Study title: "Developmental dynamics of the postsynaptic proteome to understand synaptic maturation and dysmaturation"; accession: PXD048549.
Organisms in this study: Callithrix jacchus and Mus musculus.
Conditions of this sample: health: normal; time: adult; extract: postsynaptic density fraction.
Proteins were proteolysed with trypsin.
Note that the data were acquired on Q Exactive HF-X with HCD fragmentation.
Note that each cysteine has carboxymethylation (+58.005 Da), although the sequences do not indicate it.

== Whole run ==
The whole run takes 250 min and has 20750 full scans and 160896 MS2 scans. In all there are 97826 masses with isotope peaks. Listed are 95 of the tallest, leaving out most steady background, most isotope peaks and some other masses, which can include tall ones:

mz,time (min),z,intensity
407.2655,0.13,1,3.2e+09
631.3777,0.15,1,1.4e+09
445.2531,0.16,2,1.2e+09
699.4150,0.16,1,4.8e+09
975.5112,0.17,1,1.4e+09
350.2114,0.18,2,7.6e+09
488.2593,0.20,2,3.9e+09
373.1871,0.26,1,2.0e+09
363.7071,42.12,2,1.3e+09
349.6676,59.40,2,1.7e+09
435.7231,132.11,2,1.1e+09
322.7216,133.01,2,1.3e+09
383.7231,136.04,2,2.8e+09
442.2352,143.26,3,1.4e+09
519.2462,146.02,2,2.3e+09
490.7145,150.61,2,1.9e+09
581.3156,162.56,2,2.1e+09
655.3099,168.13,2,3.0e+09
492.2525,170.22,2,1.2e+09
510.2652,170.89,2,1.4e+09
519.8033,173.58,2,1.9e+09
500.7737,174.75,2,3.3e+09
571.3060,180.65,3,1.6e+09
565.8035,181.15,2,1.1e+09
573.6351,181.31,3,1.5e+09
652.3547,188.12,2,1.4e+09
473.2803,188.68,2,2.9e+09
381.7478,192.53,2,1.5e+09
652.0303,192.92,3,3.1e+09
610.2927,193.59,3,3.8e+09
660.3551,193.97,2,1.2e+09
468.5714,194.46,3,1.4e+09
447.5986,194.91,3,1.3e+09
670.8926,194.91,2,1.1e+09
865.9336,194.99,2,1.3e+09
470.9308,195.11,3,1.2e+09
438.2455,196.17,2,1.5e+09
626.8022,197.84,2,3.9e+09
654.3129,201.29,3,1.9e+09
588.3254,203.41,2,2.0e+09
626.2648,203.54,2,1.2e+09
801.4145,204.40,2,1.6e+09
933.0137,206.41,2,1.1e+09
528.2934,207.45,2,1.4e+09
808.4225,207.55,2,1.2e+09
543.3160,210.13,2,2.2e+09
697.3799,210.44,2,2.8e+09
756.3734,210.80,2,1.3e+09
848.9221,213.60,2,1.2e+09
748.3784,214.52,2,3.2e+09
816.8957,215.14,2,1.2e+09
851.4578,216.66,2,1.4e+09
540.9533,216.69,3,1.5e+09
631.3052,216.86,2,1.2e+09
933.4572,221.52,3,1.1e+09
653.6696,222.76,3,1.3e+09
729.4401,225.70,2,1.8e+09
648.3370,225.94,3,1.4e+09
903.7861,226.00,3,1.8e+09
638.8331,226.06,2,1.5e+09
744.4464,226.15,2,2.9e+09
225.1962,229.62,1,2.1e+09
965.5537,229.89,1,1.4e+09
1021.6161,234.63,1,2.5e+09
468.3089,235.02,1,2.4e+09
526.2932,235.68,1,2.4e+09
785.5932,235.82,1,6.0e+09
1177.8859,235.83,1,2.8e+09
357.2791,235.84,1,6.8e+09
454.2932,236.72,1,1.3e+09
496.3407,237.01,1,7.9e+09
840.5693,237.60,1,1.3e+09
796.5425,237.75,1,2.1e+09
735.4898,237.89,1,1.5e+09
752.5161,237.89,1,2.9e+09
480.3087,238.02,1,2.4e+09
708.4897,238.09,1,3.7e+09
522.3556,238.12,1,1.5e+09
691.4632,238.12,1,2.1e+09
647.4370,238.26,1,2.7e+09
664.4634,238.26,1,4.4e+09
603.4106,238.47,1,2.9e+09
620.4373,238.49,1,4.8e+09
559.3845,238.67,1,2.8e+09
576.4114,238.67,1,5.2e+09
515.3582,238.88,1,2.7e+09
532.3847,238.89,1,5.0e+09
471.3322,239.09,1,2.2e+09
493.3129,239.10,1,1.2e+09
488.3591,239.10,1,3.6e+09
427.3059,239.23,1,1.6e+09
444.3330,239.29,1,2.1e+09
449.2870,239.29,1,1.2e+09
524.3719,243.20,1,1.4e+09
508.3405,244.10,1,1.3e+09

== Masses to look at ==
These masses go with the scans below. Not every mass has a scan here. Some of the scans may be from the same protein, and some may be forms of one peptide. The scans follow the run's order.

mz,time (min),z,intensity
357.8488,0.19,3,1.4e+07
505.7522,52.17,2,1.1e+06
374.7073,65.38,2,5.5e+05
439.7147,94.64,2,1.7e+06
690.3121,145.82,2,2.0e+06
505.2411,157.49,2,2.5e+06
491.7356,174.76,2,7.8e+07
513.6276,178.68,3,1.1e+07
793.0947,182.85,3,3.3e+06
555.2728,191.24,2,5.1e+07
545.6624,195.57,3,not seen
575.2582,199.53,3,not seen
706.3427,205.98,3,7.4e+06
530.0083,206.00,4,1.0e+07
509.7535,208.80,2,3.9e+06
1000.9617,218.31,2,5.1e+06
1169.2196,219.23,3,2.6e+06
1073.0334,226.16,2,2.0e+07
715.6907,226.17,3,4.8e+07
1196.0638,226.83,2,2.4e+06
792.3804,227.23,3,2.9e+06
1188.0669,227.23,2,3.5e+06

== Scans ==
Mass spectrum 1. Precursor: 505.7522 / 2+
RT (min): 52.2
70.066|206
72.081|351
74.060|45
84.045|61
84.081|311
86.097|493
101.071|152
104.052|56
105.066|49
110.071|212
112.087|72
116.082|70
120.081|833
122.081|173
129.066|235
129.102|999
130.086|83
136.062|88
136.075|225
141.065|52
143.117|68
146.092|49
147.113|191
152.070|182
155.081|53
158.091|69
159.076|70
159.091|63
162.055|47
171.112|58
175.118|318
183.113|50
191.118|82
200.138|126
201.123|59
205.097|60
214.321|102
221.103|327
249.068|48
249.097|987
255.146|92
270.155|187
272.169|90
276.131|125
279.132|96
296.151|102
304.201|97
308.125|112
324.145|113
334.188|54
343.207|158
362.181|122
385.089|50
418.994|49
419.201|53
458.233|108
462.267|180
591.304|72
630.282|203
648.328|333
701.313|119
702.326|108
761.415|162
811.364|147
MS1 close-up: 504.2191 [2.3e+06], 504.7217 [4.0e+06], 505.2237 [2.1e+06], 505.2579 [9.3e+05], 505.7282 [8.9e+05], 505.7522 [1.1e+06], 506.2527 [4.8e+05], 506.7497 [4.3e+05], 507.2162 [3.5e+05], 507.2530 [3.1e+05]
Explained peaks: 147.113 is y1, 308.125 is y2, 811.364 is y6, 200.138 is b2, 129.102 is y1-H2O, 130.086 is y1-NH3, 324.145 is y5-NH3++, 183.113 is b2-NH3, 458.233 is b4-H2O, 84.045 is Imm-E-H2O, 84.081 is Imm-K-NH3, 86.097 is Imm-L/I, 120.081 is Imm-F
Proposed peptide: AKFENLCK
Reliability: 90%
Alternatives: none

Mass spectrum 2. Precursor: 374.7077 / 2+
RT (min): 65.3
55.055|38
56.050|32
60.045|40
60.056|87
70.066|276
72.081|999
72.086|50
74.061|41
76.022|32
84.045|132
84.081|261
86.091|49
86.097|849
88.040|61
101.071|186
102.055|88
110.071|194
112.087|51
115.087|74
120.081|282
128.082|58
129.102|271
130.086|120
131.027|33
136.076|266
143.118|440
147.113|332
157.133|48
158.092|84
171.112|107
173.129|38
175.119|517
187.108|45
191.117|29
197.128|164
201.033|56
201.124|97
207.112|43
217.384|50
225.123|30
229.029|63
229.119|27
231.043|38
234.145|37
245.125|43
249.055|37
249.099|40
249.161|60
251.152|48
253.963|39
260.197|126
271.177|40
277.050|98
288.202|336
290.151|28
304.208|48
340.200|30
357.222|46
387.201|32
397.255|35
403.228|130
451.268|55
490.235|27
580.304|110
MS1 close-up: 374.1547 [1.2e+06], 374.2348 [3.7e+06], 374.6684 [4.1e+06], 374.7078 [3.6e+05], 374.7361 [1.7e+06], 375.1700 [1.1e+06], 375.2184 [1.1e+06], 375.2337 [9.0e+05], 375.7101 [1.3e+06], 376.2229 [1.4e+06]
Explained peaks: -
Proposed peptide: none found

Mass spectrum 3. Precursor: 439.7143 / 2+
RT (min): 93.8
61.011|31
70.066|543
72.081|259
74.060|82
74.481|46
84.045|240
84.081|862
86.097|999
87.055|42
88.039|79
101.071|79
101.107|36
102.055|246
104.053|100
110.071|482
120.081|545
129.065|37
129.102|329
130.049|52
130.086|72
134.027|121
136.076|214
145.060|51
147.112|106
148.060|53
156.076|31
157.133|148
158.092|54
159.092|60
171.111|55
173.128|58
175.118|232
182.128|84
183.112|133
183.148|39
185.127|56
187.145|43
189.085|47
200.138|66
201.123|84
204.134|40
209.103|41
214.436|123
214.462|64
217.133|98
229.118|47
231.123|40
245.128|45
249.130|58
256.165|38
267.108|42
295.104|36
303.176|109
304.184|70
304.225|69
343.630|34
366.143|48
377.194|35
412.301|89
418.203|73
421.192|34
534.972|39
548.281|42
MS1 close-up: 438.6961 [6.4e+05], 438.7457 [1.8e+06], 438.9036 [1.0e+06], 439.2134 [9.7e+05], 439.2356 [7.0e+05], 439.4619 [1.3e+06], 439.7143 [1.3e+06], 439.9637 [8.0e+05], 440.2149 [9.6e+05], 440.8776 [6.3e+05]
Explained peaks: -
Proposed peptide: unknown

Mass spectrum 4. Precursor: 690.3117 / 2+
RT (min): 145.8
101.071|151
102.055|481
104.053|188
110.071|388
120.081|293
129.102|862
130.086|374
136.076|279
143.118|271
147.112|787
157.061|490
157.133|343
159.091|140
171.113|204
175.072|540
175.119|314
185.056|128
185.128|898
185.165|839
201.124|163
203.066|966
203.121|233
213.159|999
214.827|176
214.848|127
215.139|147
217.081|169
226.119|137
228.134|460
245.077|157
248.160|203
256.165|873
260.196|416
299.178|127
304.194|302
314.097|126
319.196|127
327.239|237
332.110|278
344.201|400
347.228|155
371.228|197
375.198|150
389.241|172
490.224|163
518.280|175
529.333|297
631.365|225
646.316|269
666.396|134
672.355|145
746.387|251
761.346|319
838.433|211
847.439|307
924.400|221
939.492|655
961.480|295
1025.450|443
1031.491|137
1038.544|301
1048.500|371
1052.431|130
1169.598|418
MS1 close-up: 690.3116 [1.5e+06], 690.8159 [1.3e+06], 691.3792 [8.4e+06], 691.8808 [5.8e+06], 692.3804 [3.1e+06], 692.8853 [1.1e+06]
Explained peaks: 147.112 is y1, 260.196 is y2, 389.241 is y3, 518.280 is y4, 631.365 is y5, 746.387 is y6, 847.439 is y7, 961.480 is y8, 203.066 is b2, 332.110 is b3, 129.102 is y1-H2O, 130.086 is y1-NH3, 371.228 is y3-H2O, 1031.491 is y9-NH3, 185.056 is b2-H2O, 314.097 is b3-H2O, 175.072 is a2, 102.055 is Imm-E
Proposed peptide: SDESNTDLEELK
Reliability: 99%
Alternatives: none

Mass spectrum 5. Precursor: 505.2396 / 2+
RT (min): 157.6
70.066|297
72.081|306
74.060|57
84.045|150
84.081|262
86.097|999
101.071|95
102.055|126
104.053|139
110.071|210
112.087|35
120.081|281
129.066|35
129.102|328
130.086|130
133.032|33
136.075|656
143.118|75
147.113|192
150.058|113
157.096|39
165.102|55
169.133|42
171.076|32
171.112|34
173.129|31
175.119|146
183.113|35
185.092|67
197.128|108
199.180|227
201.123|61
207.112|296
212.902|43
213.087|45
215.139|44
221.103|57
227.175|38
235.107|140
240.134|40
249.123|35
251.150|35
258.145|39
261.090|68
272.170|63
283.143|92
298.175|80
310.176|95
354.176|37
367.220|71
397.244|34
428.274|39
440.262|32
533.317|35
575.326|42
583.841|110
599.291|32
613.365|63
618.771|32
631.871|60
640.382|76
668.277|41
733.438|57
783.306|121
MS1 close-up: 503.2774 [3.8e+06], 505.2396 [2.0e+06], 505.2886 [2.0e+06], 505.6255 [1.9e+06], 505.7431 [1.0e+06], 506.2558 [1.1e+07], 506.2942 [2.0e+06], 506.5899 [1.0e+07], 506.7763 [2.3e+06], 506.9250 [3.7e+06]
Explained peaks: 175.119 is y1, 668.277 is y5, 783.306 is y6, 227.175 is b2, 199.180 is a2, 86.097 is Imm-L/I, 112.087 is Imm-R-NH3, 120.081 is Imm-F
Proposed peptide: LIDNCAFR
Reliability: 90%
Alternatives: none

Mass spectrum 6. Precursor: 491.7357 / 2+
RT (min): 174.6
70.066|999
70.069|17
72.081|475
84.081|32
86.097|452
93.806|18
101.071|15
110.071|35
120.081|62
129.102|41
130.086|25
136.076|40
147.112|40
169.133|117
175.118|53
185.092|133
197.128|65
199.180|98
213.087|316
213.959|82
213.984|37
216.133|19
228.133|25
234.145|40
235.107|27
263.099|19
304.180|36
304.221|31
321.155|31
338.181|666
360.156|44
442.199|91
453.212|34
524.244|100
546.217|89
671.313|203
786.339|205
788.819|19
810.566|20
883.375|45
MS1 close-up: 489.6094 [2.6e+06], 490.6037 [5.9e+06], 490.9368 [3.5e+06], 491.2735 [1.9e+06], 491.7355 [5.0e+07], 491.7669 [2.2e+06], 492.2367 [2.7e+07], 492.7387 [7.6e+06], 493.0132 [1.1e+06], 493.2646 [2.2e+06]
Explained peaks: 175.118 is y1, 338.181 is y2, 453.212 is y3, 524.244 is y4, 671.313 is y5, 786.339 is y6, 442.199 is y7++, 197.128 is b2, 321.155 is y2-NH3, 169.133 is a2, 185.092 is internal-PD-CO, 213.087 is internal-PD, 360.156 is internal-PDF, 546.217 is internal-PDFAD, 70.066 is Imm-P, 72.081 is Imm-V, 120.081 is Imm-F, 136.076 is Imm-Y
Proposed peptide: VPDFADYR
Reliability: 99%
Alternatives: none

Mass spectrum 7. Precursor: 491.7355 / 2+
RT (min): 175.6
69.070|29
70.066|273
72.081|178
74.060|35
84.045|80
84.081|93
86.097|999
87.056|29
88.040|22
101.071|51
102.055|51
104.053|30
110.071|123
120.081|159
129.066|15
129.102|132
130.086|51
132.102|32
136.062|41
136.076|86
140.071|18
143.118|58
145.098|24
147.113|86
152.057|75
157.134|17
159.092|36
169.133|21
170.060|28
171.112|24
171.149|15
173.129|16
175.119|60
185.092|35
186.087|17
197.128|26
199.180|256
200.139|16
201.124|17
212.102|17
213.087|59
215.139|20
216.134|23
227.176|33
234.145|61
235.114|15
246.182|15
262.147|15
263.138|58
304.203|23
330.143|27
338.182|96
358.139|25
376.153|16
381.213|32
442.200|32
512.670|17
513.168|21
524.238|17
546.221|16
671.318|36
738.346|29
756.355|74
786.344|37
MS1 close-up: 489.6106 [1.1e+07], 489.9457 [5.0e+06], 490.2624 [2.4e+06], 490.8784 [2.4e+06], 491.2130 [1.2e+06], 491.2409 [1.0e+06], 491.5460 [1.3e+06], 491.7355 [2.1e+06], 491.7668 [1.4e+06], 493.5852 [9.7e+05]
Same precursor as scan 6. Recurring here: scan 6's b2, y1, y2, y5, y6 and y7++.
Explained peaks: 175.119 is y1, 338.182 is y2, 671.318 is y5, 786.344 is y6, 442.200 is y7++, 197.128 is b2, 169.133 is a2, 546.221 is internal-PDFAD, 70.066 is Imm-P, 72.081 is Imm-V, 88.040 is Imm-D, 120.081 is Imm-F, 136.076 is Imm-Y
Proposed peptide: VPDFADYR
Reliability: 99%
Alternatives: none

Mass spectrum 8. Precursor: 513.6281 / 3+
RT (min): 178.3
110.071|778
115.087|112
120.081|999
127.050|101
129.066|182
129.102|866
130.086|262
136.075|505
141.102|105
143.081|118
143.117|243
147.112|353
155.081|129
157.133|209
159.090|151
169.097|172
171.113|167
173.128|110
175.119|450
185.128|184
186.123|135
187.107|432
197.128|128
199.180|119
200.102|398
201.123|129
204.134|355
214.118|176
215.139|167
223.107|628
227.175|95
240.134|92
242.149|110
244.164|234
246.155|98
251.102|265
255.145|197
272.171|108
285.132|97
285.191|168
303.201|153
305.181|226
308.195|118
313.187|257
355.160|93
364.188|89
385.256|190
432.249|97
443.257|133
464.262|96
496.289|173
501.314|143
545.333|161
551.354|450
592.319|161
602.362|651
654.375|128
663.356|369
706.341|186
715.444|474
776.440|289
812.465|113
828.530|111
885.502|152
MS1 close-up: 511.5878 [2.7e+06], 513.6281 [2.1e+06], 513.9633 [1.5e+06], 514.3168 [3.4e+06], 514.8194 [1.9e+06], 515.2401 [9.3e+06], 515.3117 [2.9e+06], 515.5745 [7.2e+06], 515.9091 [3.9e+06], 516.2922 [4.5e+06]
Explained peaks: -
Proposed peptide: unknown
Part of the spectrum fits: SYLAQFAAR (2+, m/z 513.77): 175.119 is y1, 246.155 is y2, 251.102 is b2, 364.188 is b3, 464.262 is y4, 592.319 is y5, 663.356 is y6, 776.440 is y7

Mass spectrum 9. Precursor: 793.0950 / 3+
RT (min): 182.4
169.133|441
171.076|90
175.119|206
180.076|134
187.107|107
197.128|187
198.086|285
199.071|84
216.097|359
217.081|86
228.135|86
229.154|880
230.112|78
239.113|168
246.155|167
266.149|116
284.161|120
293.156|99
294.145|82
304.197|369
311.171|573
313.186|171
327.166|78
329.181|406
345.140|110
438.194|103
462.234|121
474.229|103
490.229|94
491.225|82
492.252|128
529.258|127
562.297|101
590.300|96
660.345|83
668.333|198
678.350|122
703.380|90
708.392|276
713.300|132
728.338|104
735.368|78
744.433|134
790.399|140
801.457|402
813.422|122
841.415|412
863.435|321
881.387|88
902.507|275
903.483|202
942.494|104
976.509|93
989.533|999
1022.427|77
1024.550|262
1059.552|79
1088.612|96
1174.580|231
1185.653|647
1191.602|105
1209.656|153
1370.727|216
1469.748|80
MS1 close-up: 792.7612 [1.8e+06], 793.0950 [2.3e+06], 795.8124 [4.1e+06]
Explained peaks: 175.119 is y1, 246.155 is y2, 744.433 is y7, 801.457 is y8, 902.507 is y9, 989.533 is y10, 1088.612 is y11, 1185.653 is y12, 1370.727 is y14, 1024.550 is y21++, 216.097 is b2, 329.181 is b3, 1191.602 is b12, 198.086 is b2-H2O, 199.071 is b2-NH3, 311.171 is b3-H2O, 1174.580 is b12-NH3, 169.133 is internal-PV-CO, 187.107 is internal-SV, 197.128 is internal-PV, 230.112 is internal-QT, 266.149 is internal-PVS-H2O, 284.161 is internal-PVS, 492.252 is internal-PVASH
Proposed peptide: QSIPVASHSVGQPVSTGGQTLVAR as its M+1 isotope
Reliability: 90%
Alternatives: none

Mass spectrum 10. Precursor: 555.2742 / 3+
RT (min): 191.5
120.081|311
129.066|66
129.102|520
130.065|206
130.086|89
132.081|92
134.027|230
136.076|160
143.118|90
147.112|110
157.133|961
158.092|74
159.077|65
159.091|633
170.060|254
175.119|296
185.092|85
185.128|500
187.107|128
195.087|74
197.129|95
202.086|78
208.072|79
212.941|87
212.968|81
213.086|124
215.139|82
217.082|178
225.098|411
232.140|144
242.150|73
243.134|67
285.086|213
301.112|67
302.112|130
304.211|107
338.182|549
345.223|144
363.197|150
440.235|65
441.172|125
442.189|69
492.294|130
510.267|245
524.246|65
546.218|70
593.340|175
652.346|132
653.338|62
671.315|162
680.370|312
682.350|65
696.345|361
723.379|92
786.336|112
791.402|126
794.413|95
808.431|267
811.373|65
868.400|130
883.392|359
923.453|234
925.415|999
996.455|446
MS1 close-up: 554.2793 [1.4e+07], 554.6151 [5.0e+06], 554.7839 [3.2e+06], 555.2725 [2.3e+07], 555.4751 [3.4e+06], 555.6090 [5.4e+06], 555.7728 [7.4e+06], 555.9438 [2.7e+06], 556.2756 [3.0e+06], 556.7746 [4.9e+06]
Against scan 6, the neutral mass is about 681.34 Da heavier. The peaks in common include that scan's y1, y2, y4, y5 and y6.
Explained peaks: 175.119 is y1, 338.182 is y2, 524.246 is y4, 671.315 is y5, 786.336 is y6, 883.392 is y7, 225.098 is b2, 441.172 is b4, 682.350 is b6, 158.092 is y1-NH3, 546.218 is internal-PDFAD, 120.081 is Imm-F, 136.076 is Imm-Y
Proposed peptide: SHTDIKVPDFADYR
Reliability: 99%
Alternatives: none

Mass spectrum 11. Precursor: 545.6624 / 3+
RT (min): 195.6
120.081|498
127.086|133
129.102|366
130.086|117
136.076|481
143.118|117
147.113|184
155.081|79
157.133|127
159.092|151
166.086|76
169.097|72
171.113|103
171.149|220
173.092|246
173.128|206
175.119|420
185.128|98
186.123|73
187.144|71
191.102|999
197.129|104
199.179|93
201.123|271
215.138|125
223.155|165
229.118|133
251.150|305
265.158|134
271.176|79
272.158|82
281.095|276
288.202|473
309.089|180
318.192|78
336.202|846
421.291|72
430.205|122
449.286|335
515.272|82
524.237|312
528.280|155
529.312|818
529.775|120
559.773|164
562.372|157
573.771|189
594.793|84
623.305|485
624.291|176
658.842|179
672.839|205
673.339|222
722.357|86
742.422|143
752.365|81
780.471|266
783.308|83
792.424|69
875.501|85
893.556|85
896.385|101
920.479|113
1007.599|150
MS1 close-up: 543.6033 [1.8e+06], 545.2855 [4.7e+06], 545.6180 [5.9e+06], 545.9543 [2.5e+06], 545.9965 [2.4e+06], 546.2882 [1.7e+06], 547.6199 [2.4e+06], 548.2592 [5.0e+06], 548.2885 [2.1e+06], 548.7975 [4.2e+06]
Explained peaks: 175.119 is y1, 529.312 is y5, 265.158 is y5++, 742.422 is y7, 780.471 is b8, 893.556 is b9, 1007.599 is b10, 449.286 is b4-NH3
Proposed peptide: RPLVASVGLNVPASVR
Reliability: 90%
Alternatives: none

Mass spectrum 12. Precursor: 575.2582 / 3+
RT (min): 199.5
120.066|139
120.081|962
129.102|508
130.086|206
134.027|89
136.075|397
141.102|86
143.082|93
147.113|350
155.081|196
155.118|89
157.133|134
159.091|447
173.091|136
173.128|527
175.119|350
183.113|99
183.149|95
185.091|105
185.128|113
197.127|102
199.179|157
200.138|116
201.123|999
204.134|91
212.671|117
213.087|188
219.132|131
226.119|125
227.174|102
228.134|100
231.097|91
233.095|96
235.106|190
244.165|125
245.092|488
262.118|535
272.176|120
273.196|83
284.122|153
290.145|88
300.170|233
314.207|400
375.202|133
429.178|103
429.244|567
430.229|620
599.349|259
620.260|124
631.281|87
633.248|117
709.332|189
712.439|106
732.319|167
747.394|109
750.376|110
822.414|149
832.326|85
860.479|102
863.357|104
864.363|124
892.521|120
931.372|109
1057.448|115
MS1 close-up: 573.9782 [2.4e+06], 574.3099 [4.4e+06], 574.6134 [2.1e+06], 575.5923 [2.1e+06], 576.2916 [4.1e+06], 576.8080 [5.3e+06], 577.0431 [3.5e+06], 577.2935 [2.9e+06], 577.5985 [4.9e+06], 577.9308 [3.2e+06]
Explained peaks: 147.113 is y1, 430.229 is y4, 631.281 is y11++, 201.123 is b2, 129.102 is y1-H2O, 130.086 is y1-NH3, 183.113 is b2-H2O, 173.128 is a2, 284.122 is internal-EPG, 120.081 is Imm-F
Proposed peptide: LSDFGFSCHLEPGEK
Reliability: 90%
Alternatives: none
Likely interfering peptide: KDCEVVMM(+15.99)IGLPGAGK (3+, m/z 574.61): 204.134 is y2, 429.244 is y5, 599.349 is y7, 712.439 is y8, 732.319 is b6, 863.357 is b7

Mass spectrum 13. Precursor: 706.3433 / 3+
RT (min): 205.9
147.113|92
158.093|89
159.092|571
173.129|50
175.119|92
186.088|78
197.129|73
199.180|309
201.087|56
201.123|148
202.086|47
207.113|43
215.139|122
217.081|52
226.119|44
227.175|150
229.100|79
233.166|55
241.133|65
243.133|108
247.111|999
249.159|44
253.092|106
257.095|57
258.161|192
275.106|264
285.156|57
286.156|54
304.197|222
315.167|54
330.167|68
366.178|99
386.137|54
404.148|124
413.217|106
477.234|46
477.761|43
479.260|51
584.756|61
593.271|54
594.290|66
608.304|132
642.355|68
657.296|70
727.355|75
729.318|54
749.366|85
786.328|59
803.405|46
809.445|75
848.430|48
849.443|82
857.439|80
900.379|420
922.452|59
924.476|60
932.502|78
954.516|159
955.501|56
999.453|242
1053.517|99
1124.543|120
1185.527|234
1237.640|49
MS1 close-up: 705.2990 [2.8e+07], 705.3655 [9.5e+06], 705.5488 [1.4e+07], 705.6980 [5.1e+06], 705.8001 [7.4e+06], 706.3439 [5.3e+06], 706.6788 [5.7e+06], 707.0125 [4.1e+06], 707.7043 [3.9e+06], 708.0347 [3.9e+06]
Explained peaks: 147.113 is y1, 809.445 is y6, 924.476 is y7, 1053.517 is y8, 1124.543 is y9, 1237.640 is y10, 727.355 is y12++, 857.439 is y14++, 275.106 is b2, 404.148 is b3, 848.430 is y14-H2O++, 257.095 is b2-H2O, 386.137 is b3-H2O, 247.111 is a2, 330.167 is internal-SEL, 477.234 is internal-ELFS
Proposed peptide: CLELFSELAEDKENYKK
Reliability: 99%
Alternatives: none

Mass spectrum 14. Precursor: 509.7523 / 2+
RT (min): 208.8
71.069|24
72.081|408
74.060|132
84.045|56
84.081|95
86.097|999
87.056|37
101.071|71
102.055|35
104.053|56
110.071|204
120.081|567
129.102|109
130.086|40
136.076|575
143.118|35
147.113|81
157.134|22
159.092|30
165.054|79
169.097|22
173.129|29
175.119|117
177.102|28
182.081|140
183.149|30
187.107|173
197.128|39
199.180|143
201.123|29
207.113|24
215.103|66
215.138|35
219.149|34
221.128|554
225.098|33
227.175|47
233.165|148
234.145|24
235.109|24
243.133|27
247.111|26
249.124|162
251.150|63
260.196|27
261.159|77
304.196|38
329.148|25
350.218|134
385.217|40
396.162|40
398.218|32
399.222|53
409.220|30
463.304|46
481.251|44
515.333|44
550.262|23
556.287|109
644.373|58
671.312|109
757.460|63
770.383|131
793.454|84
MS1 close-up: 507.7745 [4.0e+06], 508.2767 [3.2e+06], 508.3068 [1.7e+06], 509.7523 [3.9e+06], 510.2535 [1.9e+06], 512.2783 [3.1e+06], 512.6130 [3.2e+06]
Explained peaks: 175.119 is y1, 409.220 is y3, 556.287 is y4, 671.312 is y5, 770.383 is y6, 249.124 is b2, 74.060 is a1, 221.128 is a2, 72.081 is Imm-V, 120.081 is Imm-F
Proposed peptide: TFVDFFSR
Reliability: 99%
Alternatives: none

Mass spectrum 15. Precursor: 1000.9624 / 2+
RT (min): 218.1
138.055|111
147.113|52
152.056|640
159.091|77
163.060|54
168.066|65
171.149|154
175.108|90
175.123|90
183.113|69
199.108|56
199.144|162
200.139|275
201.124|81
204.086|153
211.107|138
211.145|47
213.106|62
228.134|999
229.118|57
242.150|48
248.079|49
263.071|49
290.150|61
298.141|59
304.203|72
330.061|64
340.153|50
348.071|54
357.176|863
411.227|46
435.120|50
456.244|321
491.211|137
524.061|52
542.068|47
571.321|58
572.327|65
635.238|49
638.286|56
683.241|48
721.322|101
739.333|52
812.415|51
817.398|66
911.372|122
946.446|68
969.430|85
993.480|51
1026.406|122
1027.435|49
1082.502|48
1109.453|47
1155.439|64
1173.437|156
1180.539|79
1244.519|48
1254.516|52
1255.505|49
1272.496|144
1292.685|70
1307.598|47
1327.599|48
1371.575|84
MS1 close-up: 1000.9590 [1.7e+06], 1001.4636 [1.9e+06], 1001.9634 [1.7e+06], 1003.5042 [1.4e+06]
Explained peaks: 175.108 is y2, 228.134 is b2, 357.176 is b3, 456.244 is b4, 946.446 is b8, 211.107 is b2-NH3, 340.153 is b3-NH3, 200.139 is a2, 435.120 is internal-GDDM(+15.99), 491.211 is internal-PTYE, 739.333 is internal-PTYEFT
Proposed peptide: NLEVPTYEFTGDDM(+15.99)VVVG
Reliability: 90%
Alternatives: none

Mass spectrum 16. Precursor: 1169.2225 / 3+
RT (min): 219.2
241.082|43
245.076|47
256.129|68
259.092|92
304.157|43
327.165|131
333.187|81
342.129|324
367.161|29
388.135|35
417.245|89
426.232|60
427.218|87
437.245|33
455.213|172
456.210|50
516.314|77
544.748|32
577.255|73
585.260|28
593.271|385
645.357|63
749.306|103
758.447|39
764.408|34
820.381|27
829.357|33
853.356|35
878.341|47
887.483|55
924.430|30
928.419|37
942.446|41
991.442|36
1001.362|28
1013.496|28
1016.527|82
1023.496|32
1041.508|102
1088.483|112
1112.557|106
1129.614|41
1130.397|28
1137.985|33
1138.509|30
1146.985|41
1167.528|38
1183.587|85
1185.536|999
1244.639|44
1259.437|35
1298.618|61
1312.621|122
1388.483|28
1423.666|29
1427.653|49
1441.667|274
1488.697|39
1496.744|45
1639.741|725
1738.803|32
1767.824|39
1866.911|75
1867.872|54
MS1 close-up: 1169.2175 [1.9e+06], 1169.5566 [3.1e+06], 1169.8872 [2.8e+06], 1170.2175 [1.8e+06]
Explained peaks: 333.187 is y3, 577.255 is y5, 749.306 is y7, 878.341 is y8, 991.442 is y9, 1088.483 is y10, 544.748 is y10++, 1185.536 is y11, 593.271 is y11++, 1298.618 is y12, 1427.653 is y13, 1639.741 is y15, 820.381 is y15++, 1738.803 is y16, 942.446 is b9, 1041.508 is b10, 1112.557 is b11, 1183.587 is b12, 1312.621 is b13, 1441.667 is b14, 1767.824 is b18, 1866.911 is b19, 1167.528 is y11-H2O, 924.430 is b9-H2O, 1023.496 is b10-H2O, 1423.666 is b14-H2O, 241.082 is internal-EE-H2O, 245.076 is internal-DE, 256.129 is internal-PSA, 259.092 is internal-EE, 327.165 is internal-PSAA, 342.129 is internal-PDE, 426.232 is internal-PSAAV, 455.213 is internal-PDEI
Proposed peptide: LGLGIDEDEVAAEEPSAAVPDEIPPLEGDEDASR
Reliability: 99%
Alternatives: none

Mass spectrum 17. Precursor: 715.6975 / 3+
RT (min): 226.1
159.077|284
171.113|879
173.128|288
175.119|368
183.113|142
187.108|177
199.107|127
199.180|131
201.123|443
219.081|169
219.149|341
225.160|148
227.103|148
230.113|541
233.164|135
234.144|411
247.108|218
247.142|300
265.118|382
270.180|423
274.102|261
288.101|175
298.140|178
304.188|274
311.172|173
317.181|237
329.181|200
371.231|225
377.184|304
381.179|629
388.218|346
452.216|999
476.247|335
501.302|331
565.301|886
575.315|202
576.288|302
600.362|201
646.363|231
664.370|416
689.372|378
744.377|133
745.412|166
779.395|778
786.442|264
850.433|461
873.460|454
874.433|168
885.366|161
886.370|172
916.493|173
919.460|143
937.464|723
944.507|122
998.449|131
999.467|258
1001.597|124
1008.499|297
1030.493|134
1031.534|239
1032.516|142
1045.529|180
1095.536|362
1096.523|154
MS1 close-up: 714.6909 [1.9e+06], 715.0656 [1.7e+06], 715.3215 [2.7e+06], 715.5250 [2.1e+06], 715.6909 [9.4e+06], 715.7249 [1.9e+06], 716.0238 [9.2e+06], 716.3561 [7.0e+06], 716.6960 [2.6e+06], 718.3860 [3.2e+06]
Explained peaks: 234.144 is y2, 381.179 is y3, 452.216 is y4, 565.301 is y5, 664.370 is y6, 779.395 is y7, 850.433 is y8, 937.464 is y9, 1008.499 is y10, 1095.536 is y11, 171.113 is b2, 270.180 is b3, 371.231 is b4, 317.181 is y3-CH4SO, 388.218 is y4-CH4SO, 501.302 is y5-CH4SO, 873.460 is y9-CH4SO, 919.460 is y9-H2O, 944.507 is y10-CH4SO, 1031.534 is y11-CH4SO, 1032.516 is b10-H2O, 159.077 is internal-SA, 173.128 is internal-VT-CO, 183.113 is internal-VT-H2O, 187.108 is internal-VS, 201.123 is internal-VT, 219.081 is internal-SM, 219.149 is internal-FV-CO, 230.113 is internal-TQ, 247.142 is internal-FV, 274.102 is internal-SAD, 311.172 is internal-VTQ-H2O, 329.181 is internal-VTQ, 377.184 is internal-TQF, 476.247 is internal-VTQF
Proposed peptide: GIVTQFVSSMSASADVLAM(+15.99)SK
Reliability: 90%
Alternatives: none

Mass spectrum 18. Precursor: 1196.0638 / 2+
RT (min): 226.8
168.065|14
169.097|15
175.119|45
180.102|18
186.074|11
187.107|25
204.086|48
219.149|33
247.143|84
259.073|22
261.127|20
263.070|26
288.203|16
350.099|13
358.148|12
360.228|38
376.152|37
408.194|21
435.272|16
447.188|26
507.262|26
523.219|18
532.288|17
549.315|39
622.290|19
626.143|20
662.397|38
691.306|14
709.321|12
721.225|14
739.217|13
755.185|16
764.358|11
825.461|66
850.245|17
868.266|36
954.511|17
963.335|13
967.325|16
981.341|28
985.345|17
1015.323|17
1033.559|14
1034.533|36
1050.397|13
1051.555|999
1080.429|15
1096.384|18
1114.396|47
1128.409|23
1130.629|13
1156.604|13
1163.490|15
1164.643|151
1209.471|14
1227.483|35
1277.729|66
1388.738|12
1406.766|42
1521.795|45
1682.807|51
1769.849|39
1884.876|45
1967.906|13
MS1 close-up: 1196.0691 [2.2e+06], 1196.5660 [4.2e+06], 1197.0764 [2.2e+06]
Explained peaks: 175.119 is y1, 288.203 is y2, 435.272 is y3, 549.315 is y4, 662.397 is y5, 825.461 is y6, 954.511 is y7, 1051.555 is y8, 1164.643 is y9, 1277.729 is y10, 1406.766 is y11, 1521.795 is y12, 1682.807 is y13, 1769.849 is y14, 1884.876 is y15, 247.143 is b2, 360.228 is b3, 507.262 is b4, 622.290 is b5, 709.321 is b6, 1114.396 is b9, 1227.483 is b10, 532.288 is y4-NH3, 1034.533 is y8-NH3, 1967.906 is y16-CH4SO, 691.306 is b6-H2O, 1096.384 is b9-H2O, 1163.490 is b10-CH4SO, 1209.471 is b10-H2O, 219.149 is a2, 261.127 is internal-IM(+15.99), 263.070 is internal-M(+15.99)D, 350.099 is internal-M(+15.99)DS, 376.152 is internal-IM(+15.99)D, 408.194 is internal-FIM(+15.99), 523.219 is internal-FIM(+15.99)D, 764.358 is internal-PEYLNF
Proposed peptide: VFIM(+15.99)DSCDELIPEYLNFIR
Reliability: 99%
Alternatives: none

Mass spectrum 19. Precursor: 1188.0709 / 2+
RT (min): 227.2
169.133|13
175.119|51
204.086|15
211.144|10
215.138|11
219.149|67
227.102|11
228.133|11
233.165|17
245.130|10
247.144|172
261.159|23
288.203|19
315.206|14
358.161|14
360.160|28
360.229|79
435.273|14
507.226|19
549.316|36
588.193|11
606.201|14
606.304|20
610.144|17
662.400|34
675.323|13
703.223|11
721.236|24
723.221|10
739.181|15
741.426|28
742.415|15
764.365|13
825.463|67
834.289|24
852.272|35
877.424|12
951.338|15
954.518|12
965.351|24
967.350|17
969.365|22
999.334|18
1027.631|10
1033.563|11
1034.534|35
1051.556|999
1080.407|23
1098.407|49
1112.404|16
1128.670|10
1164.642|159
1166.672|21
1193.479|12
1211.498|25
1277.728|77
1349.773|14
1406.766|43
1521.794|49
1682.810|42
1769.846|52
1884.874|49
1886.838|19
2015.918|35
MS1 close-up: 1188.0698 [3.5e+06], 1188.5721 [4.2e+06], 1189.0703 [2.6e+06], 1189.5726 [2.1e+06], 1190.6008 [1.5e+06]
Relative to scan 18, this peptide measures about 15.99 Da lighter. The peaks in common include scan 18's y8, y9, y10, y11, y12, y13, y14 and y15. Moved by the same mass: that scan's b9 to 1098.407, b10 to 1211.498.
Explained peaks: 175.119 is y1, 288.203 is y2, 435.273 is y3, 549.316 is y4, 662.400 is y5, 825.463 is y6, 1051.556 is y8, 1164.642 is y9, 1277.728 is y10, 1406.766 is y11, 1521.794 is y12, 1682.810 is y13, 1769.846 is y14, 1884.874 is y15, 2015.918 is y16, 247.144 is b2, 360.229 is b3, 969.365 is b8, 1098.407 is b9, 1211.498 is b10, 1034.534 is y8-NH3, 675.323 is b6-H2O, 1080.407 is b9-H2O, 1193.479 is b10-H2O, 219.149 is a2, 211.144 is internal-IP, 227.102 is internal-PE, 228.133 is internal-LN, 233.165 is internal-FI-CO, 245.130 is internal-IM, 261.159 is internal-FI, 358.161 is internal-DEL, 360.160 is internal-IMD, 507.226 is internal-FIMD, 764.365 is internal-PEYLNF
Proposed peptide: VFIMDSCDELIPEYLNFIR
Reliability: 99%
Alternatives: none

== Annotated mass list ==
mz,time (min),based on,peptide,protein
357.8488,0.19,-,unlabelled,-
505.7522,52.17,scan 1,AKFENLCK,HSP90AB1
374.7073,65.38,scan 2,unlabelled,-
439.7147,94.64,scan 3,unlabelled,-
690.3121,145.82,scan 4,SDESNTDLEELK,SPIRE1
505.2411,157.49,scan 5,LIDNCAFR,PHKG2
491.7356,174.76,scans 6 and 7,VPDFADYR,UQCRFS1
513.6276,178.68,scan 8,unlabelled,-
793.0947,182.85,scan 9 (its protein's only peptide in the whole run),QSIPVASHSVGQPVSTGGQTLVAR as its M+1 isotope,MRTFB (rests on one peptide)
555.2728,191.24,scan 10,SHTDIKVPDFADYR,UQCRFS1
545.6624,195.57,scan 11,RPLVASVGLNVPASVR,UQCRFS1
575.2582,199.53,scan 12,LSDFGFSCHLEPGEK,PHKG2
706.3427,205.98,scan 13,CLELFSELAEDKENYKK,HSP90AB1
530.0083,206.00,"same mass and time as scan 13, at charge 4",CLELFSELAEDKENYKK,HSP90AB1
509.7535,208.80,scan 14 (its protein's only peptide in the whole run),TFVDFFSR,HSD17B12 (rests on one peptide)
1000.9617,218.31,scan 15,NLEVPTYEFTGDDM(+15.99)VVVG,UQCRFS1
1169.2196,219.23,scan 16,LGLGIDEDEVAAEEPSAAVPDEIPPLEGDEDASR,HSP90AB1
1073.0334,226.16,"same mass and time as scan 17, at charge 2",GIVTQFVSSMSASADVLAM(+15.99)SK,UQCRFS1
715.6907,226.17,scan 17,GIVTQFVSSMSASADVLAM(+15.99)SK,UQCRFS1
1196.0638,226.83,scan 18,VFIM(+15.99)DSCDELIPEYLNFIR,HSP90AB1
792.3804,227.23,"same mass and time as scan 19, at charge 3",VFIMDSCDELIPEYLNFIR,HSP90AB1
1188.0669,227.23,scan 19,VFIMDSCDELIPEYLNFIR,HSP90AB1

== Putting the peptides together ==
- Scans 1, 13, 16, 18 and 19: 4 peptides of Heat shock protein 90 alpha family class B member 1 (HSP90AB1, A0A2R8MF91). These scans cover residues 383-401, 435-451, 581-588 and 709-742 of its 747 residues.
- Scans 5 and 12: 2 peptides of phosphorylase kinase (PHKG2, U3B623). These scans cover residues 169-183 and 349-356 of its 406 residues.
- Scans 6, 7, 10, 11, 15 and 17: 5 peptides of Cytochrome b-c1 complex subunit Rieske, mitochondrial (UQCRFS1, U3EBQ5). These scans cover residues 62-77, 79-92, 131-151 and 257-274 of its 274 residues.